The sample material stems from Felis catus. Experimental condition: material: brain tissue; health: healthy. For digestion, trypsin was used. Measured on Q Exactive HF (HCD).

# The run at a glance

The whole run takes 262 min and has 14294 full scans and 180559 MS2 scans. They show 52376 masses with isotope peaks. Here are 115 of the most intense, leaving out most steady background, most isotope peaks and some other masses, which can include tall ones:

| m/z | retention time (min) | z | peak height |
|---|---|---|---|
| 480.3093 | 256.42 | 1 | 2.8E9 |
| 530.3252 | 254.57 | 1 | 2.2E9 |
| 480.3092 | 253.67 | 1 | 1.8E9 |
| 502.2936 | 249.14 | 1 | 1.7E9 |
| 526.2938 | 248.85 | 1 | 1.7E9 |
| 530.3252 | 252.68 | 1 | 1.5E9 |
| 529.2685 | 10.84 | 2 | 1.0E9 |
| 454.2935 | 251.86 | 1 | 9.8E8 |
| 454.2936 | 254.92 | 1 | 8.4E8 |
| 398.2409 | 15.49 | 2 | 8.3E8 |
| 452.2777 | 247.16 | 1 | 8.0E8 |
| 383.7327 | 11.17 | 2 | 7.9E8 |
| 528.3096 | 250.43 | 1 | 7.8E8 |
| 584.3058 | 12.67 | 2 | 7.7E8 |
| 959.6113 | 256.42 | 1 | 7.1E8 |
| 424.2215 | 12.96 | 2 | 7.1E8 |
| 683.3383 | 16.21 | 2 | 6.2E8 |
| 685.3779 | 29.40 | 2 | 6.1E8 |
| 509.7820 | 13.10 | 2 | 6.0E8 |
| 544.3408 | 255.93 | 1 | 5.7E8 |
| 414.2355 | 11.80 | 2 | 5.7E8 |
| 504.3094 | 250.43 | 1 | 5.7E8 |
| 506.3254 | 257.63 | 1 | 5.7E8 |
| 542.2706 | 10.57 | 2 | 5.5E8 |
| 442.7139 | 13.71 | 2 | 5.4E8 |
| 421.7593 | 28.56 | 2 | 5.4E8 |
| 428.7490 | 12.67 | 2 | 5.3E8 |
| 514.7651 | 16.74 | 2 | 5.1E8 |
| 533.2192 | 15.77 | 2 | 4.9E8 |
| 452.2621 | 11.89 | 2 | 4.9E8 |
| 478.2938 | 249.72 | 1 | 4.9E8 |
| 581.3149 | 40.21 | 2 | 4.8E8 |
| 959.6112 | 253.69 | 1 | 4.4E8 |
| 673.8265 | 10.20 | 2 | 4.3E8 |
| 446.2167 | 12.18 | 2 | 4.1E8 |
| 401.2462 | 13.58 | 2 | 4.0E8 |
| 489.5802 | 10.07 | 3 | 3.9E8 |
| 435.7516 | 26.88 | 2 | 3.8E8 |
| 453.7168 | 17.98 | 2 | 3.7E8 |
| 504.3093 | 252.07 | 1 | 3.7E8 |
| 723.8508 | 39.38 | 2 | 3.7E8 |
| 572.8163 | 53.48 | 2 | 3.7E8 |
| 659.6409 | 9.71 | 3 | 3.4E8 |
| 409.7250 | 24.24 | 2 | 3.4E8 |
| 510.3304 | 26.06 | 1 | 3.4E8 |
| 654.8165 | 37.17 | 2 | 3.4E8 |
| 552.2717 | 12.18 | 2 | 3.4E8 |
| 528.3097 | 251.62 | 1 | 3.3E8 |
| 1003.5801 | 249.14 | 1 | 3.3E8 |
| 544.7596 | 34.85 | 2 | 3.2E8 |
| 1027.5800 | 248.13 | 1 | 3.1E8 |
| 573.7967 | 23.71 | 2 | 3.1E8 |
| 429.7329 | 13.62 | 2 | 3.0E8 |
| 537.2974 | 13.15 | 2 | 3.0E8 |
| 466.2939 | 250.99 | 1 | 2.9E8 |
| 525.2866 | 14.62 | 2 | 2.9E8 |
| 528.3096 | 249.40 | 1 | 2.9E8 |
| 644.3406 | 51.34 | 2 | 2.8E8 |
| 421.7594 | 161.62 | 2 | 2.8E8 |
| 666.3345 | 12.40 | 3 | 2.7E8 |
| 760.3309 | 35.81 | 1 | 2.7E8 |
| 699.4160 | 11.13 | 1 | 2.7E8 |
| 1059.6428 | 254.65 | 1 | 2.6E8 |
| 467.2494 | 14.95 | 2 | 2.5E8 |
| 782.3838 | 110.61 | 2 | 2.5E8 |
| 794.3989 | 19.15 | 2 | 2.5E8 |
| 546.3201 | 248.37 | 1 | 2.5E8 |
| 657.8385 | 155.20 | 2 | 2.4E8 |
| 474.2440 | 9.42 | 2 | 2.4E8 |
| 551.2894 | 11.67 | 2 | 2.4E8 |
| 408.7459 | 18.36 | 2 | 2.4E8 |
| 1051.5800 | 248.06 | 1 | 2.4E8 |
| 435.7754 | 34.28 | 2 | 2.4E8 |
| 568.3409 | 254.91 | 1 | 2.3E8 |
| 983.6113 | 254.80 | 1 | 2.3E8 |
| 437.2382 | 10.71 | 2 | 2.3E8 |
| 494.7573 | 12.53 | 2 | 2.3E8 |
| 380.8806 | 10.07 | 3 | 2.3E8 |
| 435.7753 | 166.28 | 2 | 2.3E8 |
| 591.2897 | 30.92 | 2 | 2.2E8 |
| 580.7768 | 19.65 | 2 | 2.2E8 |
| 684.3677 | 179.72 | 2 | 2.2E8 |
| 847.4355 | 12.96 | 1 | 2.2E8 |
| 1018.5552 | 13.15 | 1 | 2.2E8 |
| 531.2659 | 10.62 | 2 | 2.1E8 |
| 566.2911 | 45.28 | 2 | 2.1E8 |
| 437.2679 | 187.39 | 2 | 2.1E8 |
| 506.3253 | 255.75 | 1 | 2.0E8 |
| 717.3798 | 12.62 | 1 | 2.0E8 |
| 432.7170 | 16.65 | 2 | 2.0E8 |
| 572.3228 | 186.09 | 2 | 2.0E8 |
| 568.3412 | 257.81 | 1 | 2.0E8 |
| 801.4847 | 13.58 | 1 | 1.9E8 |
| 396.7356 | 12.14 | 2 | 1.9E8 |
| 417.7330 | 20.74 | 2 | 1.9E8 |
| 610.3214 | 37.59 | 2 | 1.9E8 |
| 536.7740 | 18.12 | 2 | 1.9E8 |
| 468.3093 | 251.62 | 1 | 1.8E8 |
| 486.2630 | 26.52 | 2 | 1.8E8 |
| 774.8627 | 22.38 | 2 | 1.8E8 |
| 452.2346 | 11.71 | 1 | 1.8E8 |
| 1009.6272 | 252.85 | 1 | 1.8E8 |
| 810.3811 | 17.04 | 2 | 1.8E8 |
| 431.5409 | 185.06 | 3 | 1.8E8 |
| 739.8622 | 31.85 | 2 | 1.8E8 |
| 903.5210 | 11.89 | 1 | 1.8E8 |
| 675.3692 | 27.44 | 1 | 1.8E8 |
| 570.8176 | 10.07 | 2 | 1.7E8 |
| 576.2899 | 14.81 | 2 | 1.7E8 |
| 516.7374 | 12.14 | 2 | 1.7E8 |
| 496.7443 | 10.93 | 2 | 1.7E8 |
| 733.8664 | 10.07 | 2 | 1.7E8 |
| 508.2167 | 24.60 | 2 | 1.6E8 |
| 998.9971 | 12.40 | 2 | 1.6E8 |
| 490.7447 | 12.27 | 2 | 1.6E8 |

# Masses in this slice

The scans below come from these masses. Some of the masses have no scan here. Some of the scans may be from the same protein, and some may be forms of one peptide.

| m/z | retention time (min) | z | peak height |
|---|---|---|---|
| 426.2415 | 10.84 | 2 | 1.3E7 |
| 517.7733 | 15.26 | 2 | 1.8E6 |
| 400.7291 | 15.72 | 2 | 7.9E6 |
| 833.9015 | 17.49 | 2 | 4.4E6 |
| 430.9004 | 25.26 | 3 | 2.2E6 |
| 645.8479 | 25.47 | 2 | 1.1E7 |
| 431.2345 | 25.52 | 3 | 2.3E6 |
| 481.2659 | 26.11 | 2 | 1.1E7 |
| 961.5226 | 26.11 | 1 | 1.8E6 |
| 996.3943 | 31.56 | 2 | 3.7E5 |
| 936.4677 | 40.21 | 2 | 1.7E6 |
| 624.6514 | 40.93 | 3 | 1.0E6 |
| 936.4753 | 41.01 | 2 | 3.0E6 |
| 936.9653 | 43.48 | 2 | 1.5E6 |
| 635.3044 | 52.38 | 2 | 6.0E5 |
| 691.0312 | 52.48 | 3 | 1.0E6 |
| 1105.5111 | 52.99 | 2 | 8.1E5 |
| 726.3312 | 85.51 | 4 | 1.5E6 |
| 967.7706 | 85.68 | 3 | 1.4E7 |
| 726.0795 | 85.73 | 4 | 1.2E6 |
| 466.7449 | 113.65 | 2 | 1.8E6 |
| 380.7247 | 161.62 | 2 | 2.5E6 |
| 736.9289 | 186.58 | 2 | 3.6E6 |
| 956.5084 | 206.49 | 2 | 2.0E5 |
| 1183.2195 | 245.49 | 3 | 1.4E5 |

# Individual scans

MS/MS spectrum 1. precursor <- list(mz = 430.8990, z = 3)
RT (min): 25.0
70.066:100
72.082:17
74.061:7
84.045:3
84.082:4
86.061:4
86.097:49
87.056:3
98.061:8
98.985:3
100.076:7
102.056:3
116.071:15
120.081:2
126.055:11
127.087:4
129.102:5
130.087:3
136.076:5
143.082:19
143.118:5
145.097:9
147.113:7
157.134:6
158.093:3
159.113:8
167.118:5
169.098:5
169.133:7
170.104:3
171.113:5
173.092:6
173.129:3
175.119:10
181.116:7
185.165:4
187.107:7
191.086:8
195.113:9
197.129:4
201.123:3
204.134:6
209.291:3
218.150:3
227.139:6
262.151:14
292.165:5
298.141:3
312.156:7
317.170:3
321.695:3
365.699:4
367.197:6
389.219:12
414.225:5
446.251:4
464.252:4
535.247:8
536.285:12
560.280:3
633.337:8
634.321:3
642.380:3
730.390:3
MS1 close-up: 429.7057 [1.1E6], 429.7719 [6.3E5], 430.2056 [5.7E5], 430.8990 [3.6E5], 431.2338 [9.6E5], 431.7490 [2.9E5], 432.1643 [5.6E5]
Labelled peaks: 70.066 is imm(P); 74.061 is imm(T); 136.076 is imm(Y); 145.097 is a_2; 158.093 is y_1-NH3; 173.092 is b_2; 175.119 is y_1; 292.165 is int. PPP; 317.170 is y_5(2+); 365.699 is y_6(2+); 367.197 is b_4; 389.219 is int. PPPP; 414.225 is y_7(2+); 464.252 is b_5; 536.285 is y_4; 633.337 is y_5; 730.390 is y_6
Match: ATPPPPPPPTYR (high, 99%)
From: SH3-containing GRB2-like protein 3-interacting protein 1 (SGIP1, A0ABI7Z037)

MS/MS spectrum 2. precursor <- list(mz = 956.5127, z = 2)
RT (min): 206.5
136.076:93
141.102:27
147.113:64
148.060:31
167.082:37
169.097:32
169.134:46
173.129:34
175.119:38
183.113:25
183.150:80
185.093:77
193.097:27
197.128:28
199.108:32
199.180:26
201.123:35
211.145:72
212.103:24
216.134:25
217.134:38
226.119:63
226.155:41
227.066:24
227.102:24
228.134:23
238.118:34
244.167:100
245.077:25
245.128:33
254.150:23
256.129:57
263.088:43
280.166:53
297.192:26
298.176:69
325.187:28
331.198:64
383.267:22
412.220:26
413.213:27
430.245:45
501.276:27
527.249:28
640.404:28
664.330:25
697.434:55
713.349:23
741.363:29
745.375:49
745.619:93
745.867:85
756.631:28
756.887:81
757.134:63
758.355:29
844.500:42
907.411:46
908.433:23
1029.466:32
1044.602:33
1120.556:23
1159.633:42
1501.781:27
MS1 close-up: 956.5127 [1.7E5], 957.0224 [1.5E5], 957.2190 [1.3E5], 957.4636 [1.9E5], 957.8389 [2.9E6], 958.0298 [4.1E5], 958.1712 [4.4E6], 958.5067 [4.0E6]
Labelled peaks: 147.113 is y_1; 183.150 is a_2; 211.145 is b_2; 226.155 is y_2-H2O; 244.167 is y_2; 254.150 is int. GPV; 280.166 is b_3-H2O; 298.176 is b_3; 331.198 is y_3; 412.220 is int. PSIN; 527.249 is int. PSIND; 640.404 is y_6; 697.434 is y_7; 844.500 is y_8; 1044.602 is y_10; 1159.633 is y_11; 1501.781 is y_14
Match: LPSINDLDSIFGPVLSPK (fairly high, 90%)
From: SH3-containing GRB2-like protein 3-interacting protein 1 (SGIP1, A0ABI7Z037)

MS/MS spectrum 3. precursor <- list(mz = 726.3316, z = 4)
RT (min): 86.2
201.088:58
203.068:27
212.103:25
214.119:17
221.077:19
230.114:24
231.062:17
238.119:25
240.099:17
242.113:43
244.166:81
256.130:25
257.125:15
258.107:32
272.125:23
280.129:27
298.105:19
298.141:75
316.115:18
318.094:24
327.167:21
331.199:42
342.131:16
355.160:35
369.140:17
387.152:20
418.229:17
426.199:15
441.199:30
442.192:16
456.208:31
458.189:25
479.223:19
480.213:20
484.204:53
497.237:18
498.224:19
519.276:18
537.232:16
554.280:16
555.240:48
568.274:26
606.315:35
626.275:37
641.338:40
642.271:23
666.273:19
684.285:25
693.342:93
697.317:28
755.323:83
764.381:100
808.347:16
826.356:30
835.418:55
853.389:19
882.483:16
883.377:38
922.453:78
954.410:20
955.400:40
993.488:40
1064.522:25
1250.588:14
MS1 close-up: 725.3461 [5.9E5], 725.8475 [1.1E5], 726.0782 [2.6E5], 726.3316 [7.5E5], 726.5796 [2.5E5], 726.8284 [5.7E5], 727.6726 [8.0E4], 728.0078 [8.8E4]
Labelled peaks: 201.088 is b_2; 212.103 is int. SAA-H2O; 230.114 is int. SAA; 238.119 is int. PSA-H2O; 240.099 is int. AEG-H2O; 242.113 is int. PGS; 244.166 is y_2; 256.130 is int. PSA; 258.107 is int. AEG; 272.125 is int. EAA; 280.129 is b_3-H2O; 298.105 is int. EGE-H2O; 298.141 is b_3; 316.115 is int. EGE; 327.167 is int. PSAA; 331.199 is y_3; 355.160 is int. PAEG; 387.152 is int. AEGE; 418.229 is y_4; 426.199 is int. PGSPS; 456.208 is int. PSAAE; 480.213 is b_5-H2O; 484.204 is int. PAEGE; 497.237 is int. PGSPSA; 498.224 is b_5; 519.276 is y_5; 537.232 is b_6-H2O; 555.240 is b_6; 606.315 is y_6; 666.273 is b_7-H2O; 684.285 is b_7; 693.342 is y_7; 755.323 is b_8; 764.381 is y_8; 808.347 is b_9-H2O; 826.356 is b_9; 835.418 is y_9; 853.389 is y_19(2+); 922.453 is y_10; 955.400 is b_10; 993.488 is y_11; 1064.522 is y_12; 1250.588 is y_14
Match: EAPAEGEAAEPGSPSAAEGEAASAASSTSSPK as its M+1 isotope (high, 99%)
From: Myristoylated alanine-rich C-kinase substrate (MARCKS, A0ABI7XDR7)

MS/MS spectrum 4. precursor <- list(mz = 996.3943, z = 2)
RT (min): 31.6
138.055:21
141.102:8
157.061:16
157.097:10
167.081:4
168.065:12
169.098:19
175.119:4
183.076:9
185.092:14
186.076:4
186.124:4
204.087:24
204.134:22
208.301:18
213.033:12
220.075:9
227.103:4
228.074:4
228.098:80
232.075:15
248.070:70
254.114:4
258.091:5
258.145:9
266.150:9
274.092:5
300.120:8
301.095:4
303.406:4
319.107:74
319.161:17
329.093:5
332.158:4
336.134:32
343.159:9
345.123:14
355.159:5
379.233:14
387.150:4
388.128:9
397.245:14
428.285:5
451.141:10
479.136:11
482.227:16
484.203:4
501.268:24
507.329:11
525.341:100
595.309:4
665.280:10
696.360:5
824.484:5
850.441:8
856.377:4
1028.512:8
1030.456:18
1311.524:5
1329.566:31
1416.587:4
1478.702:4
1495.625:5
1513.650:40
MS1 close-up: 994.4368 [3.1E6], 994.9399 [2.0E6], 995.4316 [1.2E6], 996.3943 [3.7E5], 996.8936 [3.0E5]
Labelled peaks: 186.124 is y_2-H2O; 204.134 is y_2; 220.075 is a_2; 248.070 is b_2; 300.120 is int. PSD; 301.095 is b_3-H2O; 319.107 is b_3; 319.161 is y_3; 345.123 is int. C[+57.0215]PS; 387.150 is int. SPSD; 451.141 is a_4; 479.136 is b_4; 482.227 is y_4; 484.203 is int. PSPSD; 595.309 is y_5; 665.280 is y_12(2+); 696.360 is y_6; 856.377 is y_7; 1030.456 is y_9; 1329.566 is y_12; 1416.587 is y_13; 1495.625 is y_14-H2O; 1513.650 is y_14
Match: SC[+57.0215]AC[+57.0215]PSPSDSSC[+57.0215]TLYDGK (high, 99%)
From: Tetraspanin (TSPAN8, A0ABI7WRJ1)

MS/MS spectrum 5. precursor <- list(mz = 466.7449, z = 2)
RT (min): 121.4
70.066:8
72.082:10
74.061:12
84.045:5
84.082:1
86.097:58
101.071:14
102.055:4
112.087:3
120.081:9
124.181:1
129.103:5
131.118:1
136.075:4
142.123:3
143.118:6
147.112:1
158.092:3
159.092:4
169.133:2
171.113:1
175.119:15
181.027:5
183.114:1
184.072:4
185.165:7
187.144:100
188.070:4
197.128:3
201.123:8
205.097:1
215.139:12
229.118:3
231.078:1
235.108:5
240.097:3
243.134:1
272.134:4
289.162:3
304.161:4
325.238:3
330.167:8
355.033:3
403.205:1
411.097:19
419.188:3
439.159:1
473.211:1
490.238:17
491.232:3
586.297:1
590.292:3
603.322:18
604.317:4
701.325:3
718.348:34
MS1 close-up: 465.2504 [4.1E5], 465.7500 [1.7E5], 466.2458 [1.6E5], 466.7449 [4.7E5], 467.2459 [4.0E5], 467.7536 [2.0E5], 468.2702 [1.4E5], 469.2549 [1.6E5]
Labelled peaks: 74.061 is a_1; 86.097 is imm(L/I); 112.087 is imm(R-NH3); 158.092 is y_1-NH3; 175.119 is y_1; 183.114 is int. IS-H2O; 187.144 is a_2; 197.128 is b_2-H2O; 201.123 is int. IS; 215.139 is b_2; 229.118 is int. LD; 272.134 is y_2-NH3; 289.162 is y_2; 330.167 is b_3; 403.205 is y_3; 473.211 is y_4-NH3; 490.238 is y_4; 586.297 is y_5-NH3; 603.322 is y_5; 701.325 is y_6-NH3; 718.348 is y_6
Match: TLDISNNR (high, 99%)
From: LRRNT domain-containing protein (OMG, A0ABI7Z744)

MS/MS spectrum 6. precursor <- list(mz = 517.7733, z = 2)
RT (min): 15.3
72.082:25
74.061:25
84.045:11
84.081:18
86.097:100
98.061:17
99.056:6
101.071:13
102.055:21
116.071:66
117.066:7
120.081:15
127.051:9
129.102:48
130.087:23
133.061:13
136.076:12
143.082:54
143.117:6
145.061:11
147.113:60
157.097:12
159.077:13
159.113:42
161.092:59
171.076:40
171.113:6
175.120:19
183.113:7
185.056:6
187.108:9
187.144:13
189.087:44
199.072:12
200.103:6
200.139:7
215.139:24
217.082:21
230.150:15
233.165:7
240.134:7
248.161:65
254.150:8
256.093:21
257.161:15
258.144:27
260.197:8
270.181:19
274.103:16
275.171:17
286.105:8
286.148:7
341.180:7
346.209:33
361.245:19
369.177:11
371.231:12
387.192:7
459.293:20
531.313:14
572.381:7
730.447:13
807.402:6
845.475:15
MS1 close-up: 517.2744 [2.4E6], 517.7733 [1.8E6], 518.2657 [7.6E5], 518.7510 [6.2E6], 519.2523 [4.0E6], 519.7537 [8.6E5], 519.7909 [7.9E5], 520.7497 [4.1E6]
Labelled peaks: 72.082 is imm(V); 74.061 is imm(T); 84.081 is imm(K-NH3); 86.097 is imm(L/I); 129.102 is y_1-H2O; 130.087 is y_1-NH3; 147.113 is y_1; 159.113 is a_2; 187.108 is b_2; 260.197 is y_2; 531.313 is y_5
Match: SVTTDPSSLK (medium, 75%)
From: Zinc finger CCCH domain-containing protein 14 (A0ABI7YS88), if the peptide is right
Likely also present: STDGTILAQK/2 at m/z 517.28, with 189.087 is b_2; 275.171 is y_2; 346.209 is y_3; 459.293 is y_4; 730.447 is y_7; 845.475 is y_8

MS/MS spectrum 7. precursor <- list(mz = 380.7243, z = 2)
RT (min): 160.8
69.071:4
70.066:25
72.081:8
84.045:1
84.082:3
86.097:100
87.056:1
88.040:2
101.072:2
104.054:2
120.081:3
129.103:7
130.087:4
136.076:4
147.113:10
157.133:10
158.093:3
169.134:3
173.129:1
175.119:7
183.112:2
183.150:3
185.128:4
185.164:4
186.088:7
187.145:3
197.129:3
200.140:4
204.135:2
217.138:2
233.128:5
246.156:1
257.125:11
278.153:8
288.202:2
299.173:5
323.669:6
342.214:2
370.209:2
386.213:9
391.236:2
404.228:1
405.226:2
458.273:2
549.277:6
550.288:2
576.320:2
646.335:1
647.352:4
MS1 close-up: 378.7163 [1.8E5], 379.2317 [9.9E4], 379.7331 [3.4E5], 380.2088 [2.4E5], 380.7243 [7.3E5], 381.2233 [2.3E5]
Labelled peaks: 84.082 is imm(K-NH3); 86.097 is imm(L/I); 87.056 is imm(N); 104.054 is imm(M); 129.103 is y_1-H2O; 130.087 is y_1-NH3; 147.113 is y_1; 157.133 is a_2; 158.093 is int. AN-CO; 185.128 is b_2; 186.088 is int. AN; 257.125 is int. ANA; 278.153 is y_2; 299.173 is b_3; 342.214 is a_4; 370.209 is b_4; 391.236 is y_3; 576.320 is y_5; 647.352 is y_6
Match: IANAIMK (high, 99%)
From: Fumarate hydratase, mitochondrial (FH, A0ABI7WHS5)

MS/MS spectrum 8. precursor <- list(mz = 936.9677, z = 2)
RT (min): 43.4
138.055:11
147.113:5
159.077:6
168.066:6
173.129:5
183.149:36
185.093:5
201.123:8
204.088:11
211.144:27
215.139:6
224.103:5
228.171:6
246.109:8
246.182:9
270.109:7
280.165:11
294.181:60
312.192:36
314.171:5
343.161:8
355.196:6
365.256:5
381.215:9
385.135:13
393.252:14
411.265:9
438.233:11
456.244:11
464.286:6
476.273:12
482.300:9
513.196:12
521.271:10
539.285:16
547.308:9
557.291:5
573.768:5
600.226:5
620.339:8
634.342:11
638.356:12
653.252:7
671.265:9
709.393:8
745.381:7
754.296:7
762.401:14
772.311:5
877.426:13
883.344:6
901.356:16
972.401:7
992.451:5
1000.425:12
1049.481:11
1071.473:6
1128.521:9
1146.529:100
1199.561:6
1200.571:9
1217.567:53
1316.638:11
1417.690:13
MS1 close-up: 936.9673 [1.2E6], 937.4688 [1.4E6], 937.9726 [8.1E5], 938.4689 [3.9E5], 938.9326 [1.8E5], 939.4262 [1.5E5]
Labelled peaks: 147.113 is y_1; 159.077 is b_2; 173.129 is int. TV-CO; 183.149 is int. PL-CO; 185.093 is int. SP; 201.123 is int. TV; 211.144 is int. PL; 215.139 is int. LT; 228.171 is y_2-H2O; 246.109 is b_3; 246.182 is y_2; 270.109 is int. PGN[+0.9840]; 294.181 is int. PLT-H2O; 312.192 is int. PLT; 343.161 is b_4; 355.196 is int. GSPL; 385.135 is int. PGN[+0.9840]D; 438.233 is b_5-H2O; 456.244 is b_5; 476.273 is y_4; 482.300 is int. PLTVA; 513.196 is int. PGN[+0.9840]DQ; 539.285 is b_6-H2O; 547.308 is y_5; 557.291 is b_6; 573.768 is y_11(2+); 600.226 is int. PGN[+0.9840]DQS; 634.342 is y_6; 638.356 is b_7-H2O; 709.393 is b_8-H2O; 745.381 is y_7-NH3; 762.401 is y_7; 877.426 is y_8; 992.451 is y_9; 1049.481 is y_10; 1128.521 is y_11-H2O; 1146.529 is y_11; 1199.561 is y_12-H2O; 1200.571 is y_12-H2O iso1; 1217.567 is y_12; 1316.638 is y_13; 1417.690 is y_14
Match: TGSPLTVAPGN[+0.9840]DQSATEVK (high, 99%)
From: SH3-containing GRB2-like protein 3-interacting protein 1 (SGIP1, A0ABI7Z037)

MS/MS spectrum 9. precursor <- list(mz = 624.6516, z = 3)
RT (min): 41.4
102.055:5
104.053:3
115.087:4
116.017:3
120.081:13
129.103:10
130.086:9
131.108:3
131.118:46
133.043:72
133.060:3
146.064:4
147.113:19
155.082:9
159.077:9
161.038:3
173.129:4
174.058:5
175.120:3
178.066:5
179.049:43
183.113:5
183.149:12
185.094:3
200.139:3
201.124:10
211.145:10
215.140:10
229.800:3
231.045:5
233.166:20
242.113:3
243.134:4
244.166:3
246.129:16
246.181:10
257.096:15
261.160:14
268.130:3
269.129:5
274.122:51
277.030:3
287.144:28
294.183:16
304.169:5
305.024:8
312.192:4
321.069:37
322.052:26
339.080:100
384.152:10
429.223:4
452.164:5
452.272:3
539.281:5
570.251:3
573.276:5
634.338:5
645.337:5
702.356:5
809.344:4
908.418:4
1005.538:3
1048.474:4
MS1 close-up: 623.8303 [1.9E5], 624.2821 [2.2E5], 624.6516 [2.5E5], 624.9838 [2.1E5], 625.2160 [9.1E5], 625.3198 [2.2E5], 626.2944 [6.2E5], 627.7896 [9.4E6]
Relative to scan 8, this peptide measures about 0.99 Da lighter. Recurring here: scan 8's b_2, y_1, y_2 and y_6. Moved by the same mass, divided by the ion's charge: scan 8's y_10 to 1048.474, y_11(2+) to 573.276.
Labelled peaks: 102.055 is imm(E); 129.103 is y_1-H2O; 130.086 is y_1-NH3; 147.113 is y_1; 159.077 is b_2; 246.181 is y_2; 539.281 is b_6-H2O; 573.276 is y_11(2+); 634.338 is y_6; 1048.474 is y_10
Match: TGSPLTVAPGNDQSATEVK (fairly high, 90%)
From: SH3-containing GRB2-like protein 3-interacting protein 1 (SGIP1, A0ABI7Z037)

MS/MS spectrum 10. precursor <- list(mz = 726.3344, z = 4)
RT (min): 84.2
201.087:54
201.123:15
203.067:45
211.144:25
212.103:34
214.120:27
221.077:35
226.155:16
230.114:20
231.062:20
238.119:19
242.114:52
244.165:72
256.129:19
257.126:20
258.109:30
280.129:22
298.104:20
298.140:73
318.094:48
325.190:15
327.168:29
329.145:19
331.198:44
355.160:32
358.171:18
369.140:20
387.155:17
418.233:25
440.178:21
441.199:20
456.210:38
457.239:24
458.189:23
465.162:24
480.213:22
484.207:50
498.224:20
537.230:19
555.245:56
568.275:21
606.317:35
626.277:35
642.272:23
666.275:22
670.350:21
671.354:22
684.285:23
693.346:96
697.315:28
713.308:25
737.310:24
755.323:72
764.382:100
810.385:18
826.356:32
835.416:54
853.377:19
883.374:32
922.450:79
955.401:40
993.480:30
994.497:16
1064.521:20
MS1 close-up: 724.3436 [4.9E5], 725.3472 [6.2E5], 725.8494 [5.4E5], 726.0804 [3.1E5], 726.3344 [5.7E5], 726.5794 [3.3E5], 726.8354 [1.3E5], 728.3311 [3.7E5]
Labelled peaks: 201.087 is b_2; 212.103 is int. SAA-H2O; 226.155 is y_2-H2O; 230.114 is int. SAA; 238.119 is int. PSA-H2O; 242.114 is int. PGS; 244.165 is y_2; 256.129 is int. PSA; 258.109 is int. AEG; 280.129 is b_3-H2O; 298.140 is b_3; 327.168 is int. PSAA; 329.145 is int. GEAA; 331.198 is y_3; 355.160 is int. PAEG; 387.155 is int. AEGE; 418.233 is y_4; 456.210 is int. PSAAE; 480.213 is b_5-H2O; 484.207 is int. PAEGE; 498.224 is b_5; 537.230 is b_6-H2O; 555.245 is b_6; 606.317 is y_6; 666.275 is b_7-H2O; 684.285 is b_7; 693.346 is y_7; 737.310 is b_8-H2O; 755.323 is b_8; 764.382 is y_8; 826.356 is b_9; 835.416 is y_9; 922.450 is y_10; 955.401 is b_10; 993.480 is y_11; 1064.521 is y_12
Match: EAPAEGEAAEPGSPSAAEGEAASAASSTSSPK as its M+1 isotope (high, 99%)
From: Myristoylated alanine-rich C-kinase substrate (MARCKS, A0ABI7XDR7)

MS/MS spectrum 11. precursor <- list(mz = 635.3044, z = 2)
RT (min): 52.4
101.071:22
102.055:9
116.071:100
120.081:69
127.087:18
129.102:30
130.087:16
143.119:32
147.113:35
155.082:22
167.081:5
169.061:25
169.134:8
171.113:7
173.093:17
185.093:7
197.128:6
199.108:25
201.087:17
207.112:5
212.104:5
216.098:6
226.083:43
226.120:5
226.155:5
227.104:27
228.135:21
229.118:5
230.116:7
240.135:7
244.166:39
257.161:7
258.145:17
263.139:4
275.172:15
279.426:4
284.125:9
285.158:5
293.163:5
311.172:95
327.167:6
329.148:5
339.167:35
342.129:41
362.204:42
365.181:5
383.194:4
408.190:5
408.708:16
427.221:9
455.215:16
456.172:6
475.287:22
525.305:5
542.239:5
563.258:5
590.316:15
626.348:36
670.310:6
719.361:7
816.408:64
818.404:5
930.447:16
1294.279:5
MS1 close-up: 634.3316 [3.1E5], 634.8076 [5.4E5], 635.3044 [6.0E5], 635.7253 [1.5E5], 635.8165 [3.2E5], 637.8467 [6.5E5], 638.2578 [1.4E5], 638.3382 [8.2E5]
Labelled peaks: no ion series assigned
Match: unassigned

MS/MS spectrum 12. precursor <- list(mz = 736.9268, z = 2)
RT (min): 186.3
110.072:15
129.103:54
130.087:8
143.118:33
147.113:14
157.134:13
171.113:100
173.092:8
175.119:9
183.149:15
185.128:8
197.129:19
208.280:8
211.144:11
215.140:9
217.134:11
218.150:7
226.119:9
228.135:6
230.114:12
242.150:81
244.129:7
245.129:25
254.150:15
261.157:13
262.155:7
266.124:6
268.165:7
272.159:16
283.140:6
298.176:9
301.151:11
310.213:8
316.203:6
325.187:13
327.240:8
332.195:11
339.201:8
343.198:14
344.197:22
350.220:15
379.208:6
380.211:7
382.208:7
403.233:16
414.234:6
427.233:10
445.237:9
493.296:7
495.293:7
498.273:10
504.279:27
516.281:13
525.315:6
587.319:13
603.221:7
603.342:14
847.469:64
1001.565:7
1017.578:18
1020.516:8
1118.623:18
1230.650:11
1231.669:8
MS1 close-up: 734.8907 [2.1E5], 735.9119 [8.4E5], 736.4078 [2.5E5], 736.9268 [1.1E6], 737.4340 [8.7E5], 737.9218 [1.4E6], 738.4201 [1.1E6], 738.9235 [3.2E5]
Labelled peaks: 129.103 is y_1-H2O; 130.087 is y_1-NH3; 143.118 is a_2; 147.113 is y_1; 157.134 is int. AL-CO; 171.113 is b_2; 173.092 is int. TA; 183.149 is int. LP-CO; 185.128 is int. AL; 197.129 is int. LT-H2O; 211.144 is int. LP; 215.140 is int. LT; 217.134 is int. PF-CO; 242.150 is b_3; 244.129 is y_2-NH3; 245.129 is int. PF; 254.150 is int. LTG-H2O; 261.157 is y_2; 268.165 is int. GLP; 272.159 is int. LTG; 332.195 is y_3; 343.198 is int. ALTG; 344.197 is int. PFV; 403.233 is y_4; 495.293 is b_6-H2O; 504.279 is y_5; 516.281 is int. PFVTA; 587.319 is int. PFVTAA; 603.342 is y_6; 847.469 is y_8; 1017.578 is y_10; 1118.623 is y_11
Match: VAALTGLPFVTAANK (high, 99%)
From: Fumarate hydratase, mitochondrial (FH, A0ABI7WHS5)

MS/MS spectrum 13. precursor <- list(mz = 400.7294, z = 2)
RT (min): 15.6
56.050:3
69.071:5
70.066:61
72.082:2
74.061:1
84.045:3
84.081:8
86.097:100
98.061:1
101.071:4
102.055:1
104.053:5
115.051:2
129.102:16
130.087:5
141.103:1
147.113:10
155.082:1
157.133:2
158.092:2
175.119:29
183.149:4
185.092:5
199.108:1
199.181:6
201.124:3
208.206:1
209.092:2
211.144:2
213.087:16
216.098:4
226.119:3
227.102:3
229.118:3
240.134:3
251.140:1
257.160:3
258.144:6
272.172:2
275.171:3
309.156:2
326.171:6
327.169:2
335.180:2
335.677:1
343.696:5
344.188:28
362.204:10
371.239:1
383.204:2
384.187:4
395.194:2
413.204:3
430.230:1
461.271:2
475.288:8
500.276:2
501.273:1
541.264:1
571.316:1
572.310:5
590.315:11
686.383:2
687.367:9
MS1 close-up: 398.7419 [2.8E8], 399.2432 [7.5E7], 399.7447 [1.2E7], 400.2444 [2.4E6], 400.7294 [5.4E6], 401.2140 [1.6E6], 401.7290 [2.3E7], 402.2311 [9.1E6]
Labelled peaks: 70.066 is imm(P); 84.045 is imm(Q-NH3); 84.081 is imm(K-NH3); 86.097 is imm(L/I); 101.071 is imm(Q); 129.102 is y_1-H2O; 130.087 is y_1-NH3; 147.113 is y_1; 183.149 is a_2; 185.092 is int. PD-CO; 201.124 is int. IS; 211.144 is b_2; 213.087 is int. PD; 216.098 is int. SQ; 229.118 is int. DI; 257.160 is y_2-H2O; 258.144 is y_2-NH3; 275.171 is y_2; 326.171 is b_3; 335.180 is y_6-H2O(2+); 335.677 is y_6-NH3(2+); 344.188 is y_6(2+); 362.204 is y_3; 413.204 is int. PDIS; 475.288 is y_4; 541.264 is int. PDISQ; 572.310 is y_5-H2O; 590.315 is y_5; 687.367 is y_6
Match: IPDISQK (high, 99%)
From: SH3-containing GRB2-like protein 3-interacting protein 1 (SGIP1, A0ABI7Z037)

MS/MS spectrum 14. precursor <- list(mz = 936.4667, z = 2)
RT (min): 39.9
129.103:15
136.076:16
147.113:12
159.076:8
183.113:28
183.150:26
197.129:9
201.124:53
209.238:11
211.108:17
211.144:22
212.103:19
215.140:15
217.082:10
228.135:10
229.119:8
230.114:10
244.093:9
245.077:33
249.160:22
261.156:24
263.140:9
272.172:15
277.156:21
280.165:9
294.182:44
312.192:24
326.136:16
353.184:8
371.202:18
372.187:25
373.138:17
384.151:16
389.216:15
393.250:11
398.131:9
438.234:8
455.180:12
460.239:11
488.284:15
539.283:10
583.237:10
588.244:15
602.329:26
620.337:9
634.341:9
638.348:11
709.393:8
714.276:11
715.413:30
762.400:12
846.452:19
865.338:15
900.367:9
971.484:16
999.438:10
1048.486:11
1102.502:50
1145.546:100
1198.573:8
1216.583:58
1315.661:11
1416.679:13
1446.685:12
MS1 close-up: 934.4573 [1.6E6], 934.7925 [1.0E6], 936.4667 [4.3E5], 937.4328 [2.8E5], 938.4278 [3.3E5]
The same neutral mass as scan 9, in a different charge state, but 2 min earlier. Recurring here: that scan's b_2, y_1, y_6 and y_10.
Labelled peaks: 129.103 is y_1-H2O; 147.113 is y_1; 159.076 is b_2; 294.182 is int. PLT-H2O; 312.192 is int. PLT; 384.151 is int. PGND; 438.234 is b_5-H2O; 539.283 is b_6-H2O; 634.341 is y_6; 638.348 is b_7-H2O; 709.393 is b_8-H2O; 762.400 is y_7; 1048.486 is y_10; 1145.546 is y_11; 1198.573 is y_12-H2O; 1216.583 is y_12; 1315.661 is y_13
Match: TGSPLTVAPGNDQSATEVK (high, 99%)
From: SH3-containing GRB2-like protein 3-interacting protein 1 (SGIP1, A0ABI7Z037)

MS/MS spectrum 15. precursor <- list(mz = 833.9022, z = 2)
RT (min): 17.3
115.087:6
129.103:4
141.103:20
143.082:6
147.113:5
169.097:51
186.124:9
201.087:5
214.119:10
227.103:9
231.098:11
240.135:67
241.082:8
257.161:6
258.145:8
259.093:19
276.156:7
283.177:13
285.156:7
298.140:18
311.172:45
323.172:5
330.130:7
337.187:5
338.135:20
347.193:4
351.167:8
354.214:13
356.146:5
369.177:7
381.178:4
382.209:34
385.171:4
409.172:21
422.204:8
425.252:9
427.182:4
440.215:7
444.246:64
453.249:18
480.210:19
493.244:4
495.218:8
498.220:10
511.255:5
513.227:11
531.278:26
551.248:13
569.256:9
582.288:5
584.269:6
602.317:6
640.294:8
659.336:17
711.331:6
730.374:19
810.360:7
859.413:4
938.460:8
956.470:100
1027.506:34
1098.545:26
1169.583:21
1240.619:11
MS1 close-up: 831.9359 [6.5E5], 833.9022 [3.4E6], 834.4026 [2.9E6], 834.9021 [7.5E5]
Labelled peaks: 115.087 is int. AA-CO; 129.103 is y_1-H2O; 141.103 is int. PA-CO; 143.082 is int. AA; 147.113 is y_1; 169.097 is int. PA; 201.087 is int. EA; 214.119 is int. AAA; 227.103 is int. EP; 231.098 is a_2; 240.135 is int. PAA; 241.082 is b_2-H2O; 258.145 is y_2-H2O; 259.093 is b_2; 276.156 is y_2; 285.156 is int. AAAA; 298.140 is int. EPA; 311.172 is int. PAAA; 338.135 is b_3-H2O; 347.193 is y_3; 356.146 is b_3; 369.177 is int. EPAA; 382.209 is int. PAAAA; 385.171 is int. SPAE; 409.172 is b_4-H2O; 427.182 is b_4; 444.246 is y_4; 453.249 is int. PAAAAA; 480.210 is b_5-H2O; 498.220 is b_5; 531.278 is y_5; 551.248 is b_6-H2O; 569.256 is b_6; 602.317 is y_6; 640.294 is b_7; 659.336 is y_7; 711.331 is b_8; 730.374 is y_8; 859.413 is y_9; 938.460 is y_10-H2O; 956.470 is y_10; 1027.506 is y_11; 1098.545 is y_12; 1169.583 is y_13; 1240.619 is y_14
Match: EEPAAAAAPEAGASPAEK (high, 99%)
From: Myristoylated alanine-rich C-kinase substrate (MARCKS, A0ABI7XDR7)

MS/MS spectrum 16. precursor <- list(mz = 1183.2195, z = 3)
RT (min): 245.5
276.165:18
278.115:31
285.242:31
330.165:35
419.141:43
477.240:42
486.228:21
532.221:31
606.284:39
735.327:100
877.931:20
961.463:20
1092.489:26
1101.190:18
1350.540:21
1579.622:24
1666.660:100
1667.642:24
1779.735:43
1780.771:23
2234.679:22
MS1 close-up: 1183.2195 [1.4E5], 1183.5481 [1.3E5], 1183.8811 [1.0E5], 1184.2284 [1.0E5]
Labelled peaks: 276.165 is y_2; 278.115 is int. YN; 330.165 is int. SEI; 419.141 is b_4; 477.240 is y_4; 532.221 is b_5; 606.284 is y_5; 735.327 is y_6; 1092.489 is y_9; 1350.540 is y_11; 1579.622 is y_13; 1666.660 is y_14; 1779.735 is y_15
Match: SDSEIIGYALDTLYNIISNDEEEEVEENSTR (fairly high, 90%)
From: General vesicular transport factor p115 (USO1, A0ABI7XBM3)

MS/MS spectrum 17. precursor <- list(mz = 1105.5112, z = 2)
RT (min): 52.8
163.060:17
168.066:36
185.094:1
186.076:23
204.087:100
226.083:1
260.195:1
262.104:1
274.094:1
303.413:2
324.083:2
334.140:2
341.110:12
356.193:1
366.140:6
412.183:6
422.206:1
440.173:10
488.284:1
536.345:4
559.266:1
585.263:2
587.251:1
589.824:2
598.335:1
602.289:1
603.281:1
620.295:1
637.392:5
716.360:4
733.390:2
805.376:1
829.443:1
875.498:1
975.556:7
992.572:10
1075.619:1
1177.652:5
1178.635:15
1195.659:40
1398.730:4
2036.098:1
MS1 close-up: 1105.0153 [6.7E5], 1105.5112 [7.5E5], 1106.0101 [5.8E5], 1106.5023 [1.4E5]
Labelled peaks: 168.066 is oxonium HexNAc-2H2O; 186.076 is oxonium HexNAc-H2O; 204.087 is oxonium HexNAc; 226.083 is b_2-NH3; 260.195 is y_2; 356.193 is b_3; 366.140 is oxonium HexHexNAc; 536.345 is y_4; 598.335 is Y1(2+); 602.289 is b_5-H2O; 603.281 is b_5-NH3; 620.295 is b_5; 637.392 is y_5; 716.360 is b_6-NH3; 733.390 is b_6; 829.443 is b_7-NH3; 992.572 is Y0; 1195.659 is Y1; 1398.730 is Y2
Match: QN[+1216.4229]ITYLLK as its M+1 isotope (fairly high, 90%)
From: LRRNT domain-containing protein (OMG, A0ABI7Z744)

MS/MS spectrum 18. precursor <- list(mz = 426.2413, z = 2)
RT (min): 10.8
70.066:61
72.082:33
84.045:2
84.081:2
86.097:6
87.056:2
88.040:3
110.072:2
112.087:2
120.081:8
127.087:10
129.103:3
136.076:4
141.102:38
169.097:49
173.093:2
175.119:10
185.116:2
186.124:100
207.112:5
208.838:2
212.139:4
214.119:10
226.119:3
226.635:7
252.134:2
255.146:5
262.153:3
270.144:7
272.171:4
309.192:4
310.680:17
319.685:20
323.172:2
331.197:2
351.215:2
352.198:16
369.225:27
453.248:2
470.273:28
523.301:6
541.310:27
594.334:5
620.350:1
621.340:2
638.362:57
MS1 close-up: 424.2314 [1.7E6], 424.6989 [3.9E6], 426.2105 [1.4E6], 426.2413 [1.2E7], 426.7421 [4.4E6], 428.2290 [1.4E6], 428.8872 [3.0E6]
Labelled peaks: 70.066 is imm(P); 72.082 is imm(V); 87.056 is a_1; 112.087 is imm(R-NH3); 141.102 is int. PA-CO; 169.097 is int. PA; 173.093 is int. AT; 175.119 is y_1; 186.124 is a_2; 214.119 is b_2; 226.635 is y_4-H2O(2+); 252.134 is int. PAT-H2O; 255.146 is y_2-NH3; 262.153 is y_5-H2O(2+); 270.144 is int. PAT; 272.171 is y_2; 310.680 is y_6-H2O(2+); 319.685 is y_6(2+); 351.215 is y_3-H2O; 352.198 is y_3-NH3; 369.225 is y_3; 453.248 is y_4-NH3; 470.273 is y_4; 523.301 is y_5-H2O; 541.310 is y_5; 620.350 is y_6-H2O; 621.340 is y_6-NH3; 638.362 is y_6
Match: NVPATPPR (high, 99%)
From: SH3-containing GRB2-like protein 3-interacting protein 1 (SGIP1, A0ABI7Z037)

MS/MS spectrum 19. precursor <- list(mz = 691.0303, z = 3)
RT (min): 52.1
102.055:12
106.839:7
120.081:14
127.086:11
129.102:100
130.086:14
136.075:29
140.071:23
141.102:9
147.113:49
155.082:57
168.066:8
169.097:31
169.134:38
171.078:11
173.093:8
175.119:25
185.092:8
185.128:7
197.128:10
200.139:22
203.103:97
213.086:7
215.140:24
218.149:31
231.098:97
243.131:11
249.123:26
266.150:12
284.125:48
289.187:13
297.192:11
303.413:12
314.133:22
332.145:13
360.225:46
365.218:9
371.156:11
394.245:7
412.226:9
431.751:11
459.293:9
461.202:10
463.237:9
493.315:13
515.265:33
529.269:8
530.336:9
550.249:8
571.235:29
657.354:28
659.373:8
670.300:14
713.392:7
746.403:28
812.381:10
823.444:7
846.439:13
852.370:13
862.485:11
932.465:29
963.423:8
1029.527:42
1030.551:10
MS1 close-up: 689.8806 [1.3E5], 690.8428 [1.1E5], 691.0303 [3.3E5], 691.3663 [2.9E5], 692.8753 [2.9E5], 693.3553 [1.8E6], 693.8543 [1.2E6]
Labelled peaks: 102.055 is imm(E); 120.081 is imm(F); 127.086 is int. PG-CO; 129.102 is y_1-H2O; 130.086 is y_1-NH3; 141.102 is int. PA-CO; 147.113 is y_1; 155.082 is int. PG; 169.097 is int. PA; 169.134 is int. PV-CO; 197.128 is int. PV; 200.139 is y_2-H2O; 203.103 is a_2; 213.086 is b_2-H2O; 218.149 is y_2; 231.098 is b_2; 249.123 is int. TF; 266.150 is int. PAP; 284.125 is int. PGE; 289.187 is y_3; 297.192 is int. AKP; 314.133 is b_3-H2O; 332.145 is b_3; 360.225 is y_4; 365.218 is int. PAPV; 371.156 is int. PGES; 394.245 is int. KPAP; 459.293 is y_5; 461.202 is b_4-H2O; 463.237 is b_9-H2O(2+); 515.265 is y_11(2+); 530.336 is y_6; 550.249 is b_5; 571.235 is int. PGESEA; 659.373 is y_7; 746.403 is y_8; 846.439 is b_8; 932.465 is y_10; 1029.527 is y_11
Match: TETFAKPAPVPGESEAVAAAK (high, 99%)
From: General vesicular transport factor p115 (USO1, A0ABI7XBM3)

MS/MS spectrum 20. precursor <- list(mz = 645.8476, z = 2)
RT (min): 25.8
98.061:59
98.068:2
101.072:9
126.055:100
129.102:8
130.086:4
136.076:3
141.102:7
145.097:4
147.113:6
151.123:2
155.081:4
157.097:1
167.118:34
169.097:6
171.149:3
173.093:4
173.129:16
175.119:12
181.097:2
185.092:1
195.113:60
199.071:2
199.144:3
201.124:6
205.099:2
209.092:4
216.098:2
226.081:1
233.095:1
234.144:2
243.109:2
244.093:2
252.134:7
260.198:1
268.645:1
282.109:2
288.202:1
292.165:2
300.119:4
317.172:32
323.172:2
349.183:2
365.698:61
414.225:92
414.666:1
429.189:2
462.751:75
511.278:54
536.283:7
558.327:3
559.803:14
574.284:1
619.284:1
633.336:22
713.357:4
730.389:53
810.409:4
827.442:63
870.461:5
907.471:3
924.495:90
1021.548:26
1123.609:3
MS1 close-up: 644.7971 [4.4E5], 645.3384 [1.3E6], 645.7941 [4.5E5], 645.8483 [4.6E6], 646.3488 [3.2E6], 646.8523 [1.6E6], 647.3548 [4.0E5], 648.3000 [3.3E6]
The same neutral mass as scan 1, in a different charge state. The peaks in common include that scan's b_2, y_1, y_4, y_5, y_6, y_6(2+) and y_7(2+).
Labelled peaks: 136.076 is imm(Y); 145.097 is a_2; 155.081 is b_2-H2O; 167.118 is int. PP-CO; 173.093 is b_2; 175.119 is y_1; 195.113 is int. PP; 252.134 is b_3-H2O; 292.165 is int. PPP; 349.183 is b_4-H2O; 365.698 is y_6(2+); 414.225 is y_7(2+); 462.751 is y_8(2+); 511.278 is y_9(2+); 536.283 is y_4; 559.803 is y_10(2+); 633.336 is y_5; 713.357 is y_6-NH3; 730.389 is y_6; 810.409 is y_7-NH3; 827.442 is y_7; 907.471 is y_8-NH3; 924.495 is y_8; 1021.548 is y_9
Match: ATPPPPPPPTYR (high, 99%)
From: SH3-containing GRB2-like protein 3-interacting protein 1 (SGIP1, A0ABI7Z037)

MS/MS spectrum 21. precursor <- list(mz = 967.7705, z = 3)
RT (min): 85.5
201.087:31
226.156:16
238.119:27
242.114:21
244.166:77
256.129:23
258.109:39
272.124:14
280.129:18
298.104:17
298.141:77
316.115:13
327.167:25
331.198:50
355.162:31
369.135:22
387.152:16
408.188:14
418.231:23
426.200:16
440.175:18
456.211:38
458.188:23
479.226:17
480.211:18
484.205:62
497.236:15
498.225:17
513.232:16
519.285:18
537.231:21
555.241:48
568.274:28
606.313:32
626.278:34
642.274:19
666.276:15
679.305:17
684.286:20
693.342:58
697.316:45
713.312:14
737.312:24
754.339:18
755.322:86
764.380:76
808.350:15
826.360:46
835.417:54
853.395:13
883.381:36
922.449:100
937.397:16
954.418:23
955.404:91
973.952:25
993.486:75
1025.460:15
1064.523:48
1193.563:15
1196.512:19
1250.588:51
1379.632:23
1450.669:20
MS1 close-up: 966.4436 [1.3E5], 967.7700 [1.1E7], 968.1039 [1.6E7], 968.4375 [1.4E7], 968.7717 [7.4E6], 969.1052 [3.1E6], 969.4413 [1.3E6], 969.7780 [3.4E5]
Labelled peaks: 201.087 is b_2; 226.156 is y_2-H2O; 238.119 is int. PSA-H2O; 242.114 is int. PGS; 244.166 is y_2; 256.129 is int. PSA; 258.109 is int. AEG; 272.124 is int. EAA; 280.129 is b_3-H2O; 298.104 is int. EGE-H2O; 298.141 is b_3; 316.115 is int. EGE; 327.167 is int. PSAA; 331.198 is y_3; 355.162 is int. PAEG; 387.152 is int. AEGE; 418.231 is y_4; 426.200 is int. PGSPS; 456.211 is int. PSAAE; 480.211 is b_5-H2O; 484.205 is int. PAEGE; 497.236 is int. PGSPSA; 498.225 is b_5; 513.232 is int. PSAAEG; 537.231 is b_6-H2O; 555.241 is b_6; 606.313 is y_6; 666.276 is b_7-H2O; 684.286 is b_7; 693.342 is y_7; 737.312 is b_8-H2O; 755.322 is b_8; 764.380 is y_8; 808.350 is b_9-H2O; 826.360 is b_9; 835.417 is y_9; 853.395 is y_19(2+); 922.449 is y_10; 937.397 is b_10-H2O; 955.404 is b_10; 973.952 is y_22(2+); 993.486 is y_11; 1064.523 is y_12; 1193.563 is y_13; 1196.512 is b_13; 1250.588 is y_14; 1379.632 is y_15; 1450.669 is y_16
Match: EAPAEGEAAEPGSPSAAEGEAASAASSTSSPK (high, 99%)
From: Myristoylated alanine-rich C-kinase substrate (MARCKS, A0ABI7XDR7)

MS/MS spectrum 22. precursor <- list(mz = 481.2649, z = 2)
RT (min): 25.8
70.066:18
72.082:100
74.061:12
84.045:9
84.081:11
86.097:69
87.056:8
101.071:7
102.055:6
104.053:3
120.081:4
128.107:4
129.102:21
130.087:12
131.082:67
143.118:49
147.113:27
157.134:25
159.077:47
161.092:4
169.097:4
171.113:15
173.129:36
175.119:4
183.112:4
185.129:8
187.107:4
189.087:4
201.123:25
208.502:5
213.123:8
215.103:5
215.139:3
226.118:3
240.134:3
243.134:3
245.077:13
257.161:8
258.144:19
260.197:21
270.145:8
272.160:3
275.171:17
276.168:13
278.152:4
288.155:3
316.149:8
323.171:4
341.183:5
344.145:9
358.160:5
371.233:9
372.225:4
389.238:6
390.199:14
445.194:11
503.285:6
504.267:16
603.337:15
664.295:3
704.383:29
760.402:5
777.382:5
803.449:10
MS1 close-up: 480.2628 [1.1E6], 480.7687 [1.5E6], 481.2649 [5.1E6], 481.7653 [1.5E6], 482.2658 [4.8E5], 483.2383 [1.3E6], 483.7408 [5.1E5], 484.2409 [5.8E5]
Labelled peaks: 72.082 is imm(V); 74.061 is imm(T); 84.045 is imm(E-H2O); 84.081 is imm(K-NH3); 86.097 is imm(L/I); 102.055 is imm(E); 129.102 is y_1-H2O; 130.087 is y_1-NH3; 131.082 is a_2; 143.118 is int. AV-CO; 147.113 is y_1; 159.077 is b_2; 171.113 is int. AV; 173.129 is int. VT-CO; 183.112 is int. VT-H2O; 187.107 is int. VD-CO; 201.123 is int. VT; 215.103 is int. VD; 215.139 is int. EL-CO; 240.134 is b_3-H2O; 243.134 is int. EL; 245.077 is int. DE; 258.144 is b_3; 260.197 is y_2; 272.160 is int. AVT; 316.149 is int. TVD; 341.183 is b_4-H2O; 344.145 is int. VDE; 358.160 is int. DEL; 371.233 is y_3-H2O; 389.238 is y_3; 445.194 is int. TVDE; 504.267 is y_4; 603.337 is y_5; 704.383 is y_6; 803.449 is y_7
Match: SAVTVDELK (high, 99%)
From: SH3-containing GRB2-like protein 3-interacting protein 1 (SGIP1, A0ABI7Z037)

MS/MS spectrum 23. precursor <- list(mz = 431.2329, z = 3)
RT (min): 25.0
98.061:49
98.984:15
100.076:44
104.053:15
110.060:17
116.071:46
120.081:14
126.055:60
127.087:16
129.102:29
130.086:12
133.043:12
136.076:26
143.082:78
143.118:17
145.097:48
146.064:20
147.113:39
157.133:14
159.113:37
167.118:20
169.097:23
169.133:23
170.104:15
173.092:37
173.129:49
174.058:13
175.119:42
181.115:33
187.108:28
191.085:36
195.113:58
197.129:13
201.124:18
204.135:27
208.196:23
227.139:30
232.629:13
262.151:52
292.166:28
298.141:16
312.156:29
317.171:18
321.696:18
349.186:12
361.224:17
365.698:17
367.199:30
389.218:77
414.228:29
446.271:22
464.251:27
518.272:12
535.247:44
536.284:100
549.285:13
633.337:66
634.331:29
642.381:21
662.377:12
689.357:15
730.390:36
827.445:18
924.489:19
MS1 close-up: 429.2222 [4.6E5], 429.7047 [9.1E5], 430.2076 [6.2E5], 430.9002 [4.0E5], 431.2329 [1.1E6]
Labelled peaks: 136.076 is imm(Y); 145.097 is a_2; 173.092 is b_2; 175.119 is y_1; 292.166 is int. PPP; 317.171 is y_5(2+); 349.186 is b_4-H2O; 365.698 is y_6(2+); 367.199 is b_4; 389.218 is int. PPPP; 414.228 is y_7(2+); 464.251 is b_5; 518.272 is y_4-H2O; 536.284 is y_4; 633.337 is y_5; 730.390 is y_6; 827.445 is y_7; 924.489 is y_8
Match: ATPPPPPPPTYR as its M+1 isotope (high, 99%)
From: SH3-containing GRB2-like protein 3-interacting protein 1 (SGIP1, A0ABI7Z037)

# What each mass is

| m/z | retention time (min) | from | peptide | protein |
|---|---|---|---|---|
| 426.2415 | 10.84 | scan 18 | NVPATPPR | SGIP1 |
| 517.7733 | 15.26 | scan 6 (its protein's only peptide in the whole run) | SVTTDPSSLK (uncertain) | Zinc finger CCCH domain-containing protein 14 (A0ABI7YS88), if the peptide is right (rests on one peptide) |
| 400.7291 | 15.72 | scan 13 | IPDISQK | SGIP1 |
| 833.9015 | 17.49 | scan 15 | EEPAAAAAPEAGASPAEK | MARCKS |
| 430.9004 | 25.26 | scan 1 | ATPPPPPPPTYR | SGIP1 |
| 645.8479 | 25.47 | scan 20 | ATPPPPPPPTYR | SGIP1 |
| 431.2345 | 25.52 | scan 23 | ATPPPPPPPTYR as its M+1 isotope | SGIP1 |
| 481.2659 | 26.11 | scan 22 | SAVTVDELK | SGIP1 |
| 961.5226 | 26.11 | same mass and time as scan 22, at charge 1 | SAVTVDELK | SGIP1 |
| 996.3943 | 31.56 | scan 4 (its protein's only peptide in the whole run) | SC[+57.0215]AC[+57.0215]PSPSDSSC[+57.0215]TLYDGK | TSPAN8 (rests on one peptide) |
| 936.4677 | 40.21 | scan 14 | TGSPLTVAPGNDQSATEVK | SGIP1 |
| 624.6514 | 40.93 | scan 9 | TGSPLTVAPGNDQSATEVK | SGIP1 |
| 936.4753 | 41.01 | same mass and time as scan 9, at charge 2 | TGSPLTVAPGNDQSATEVK | SGIP1 |
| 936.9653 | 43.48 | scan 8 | TGSPLTVAPGN[+0.9840]DQSATEVK | SGIP1 |
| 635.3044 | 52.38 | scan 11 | not assigned | - |
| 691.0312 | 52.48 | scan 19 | TETFAKPAPVPGESEAVAAAK | USO1 |
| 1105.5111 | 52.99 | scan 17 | QN[+1216.4229]ITYLLK as its M+1 isotope | OMG |
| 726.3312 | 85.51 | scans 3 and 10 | EAPAEGEAAEPGSPSAAEGEAASAASSTSSPK as its M+1 isotope | MARCKS |
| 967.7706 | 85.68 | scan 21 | EAPAEGEAAEPGSPSAAEGEAASAASSTSSPK | MARCKS |
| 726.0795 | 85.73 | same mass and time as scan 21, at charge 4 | EAPAEGEAAEPGSPSAAEGEAASAASSTSSPK | MARCKS |
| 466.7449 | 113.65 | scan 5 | TLDISNNR | OMG |
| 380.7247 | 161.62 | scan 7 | IANAIMK | Fumarate hydratase, mitochondrial (A0ABI7WHS5) |
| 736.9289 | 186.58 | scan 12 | VAALTGLPFVTAANK | Fumarate hydratase, mitochondrial (A0ABI7WHS5) |
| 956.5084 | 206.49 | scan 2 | LPSINDLDSIFGPVLSPK | SGIP1 |
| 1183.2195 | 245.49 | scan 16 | SDSEIIGYALDTLYNIISNDEEEEVEENSTR | USO1 |

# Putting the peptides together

- Scans 1, 2, 8, 9, 13, 14, 18, 20, 22 and 23: 6 peptides of SH3-containing GRB2-like protein 3-interacting protein 1 (SGIP1, A0ABI7Z037). These scans cover residues 159-167, 282-308, 312-329, 435-446 and 782-788 of its 854 residues.
- Scans 3, 10, 15 and 21: 2 peptides of Myristoylated alanine-rich C-kinase substrate (MARCKS, A0ABI7XDR7). These scans cover residues 106-155 of its 353 residues.
- Scans 5 and 17: 2 peptides of LRRNT domain-containing protein (OMG, A0ABI7Z744). These scans cover residues 85-92 and 236-243 of its 443 residues.
- Scans 7 and 12: 2 peptides of Fumarate hydratase, mitochondrial (FH, A0ABI7WHS5). These scans cover residues 138-144 and 319-333 of its 532 residues.
- Scans 16 and 19: 2 peptides of General vesicular transport factor p115 (USO1, A0ABI7XBM3). These scans cover residues 74-104 and 830-850 of its 970 residues.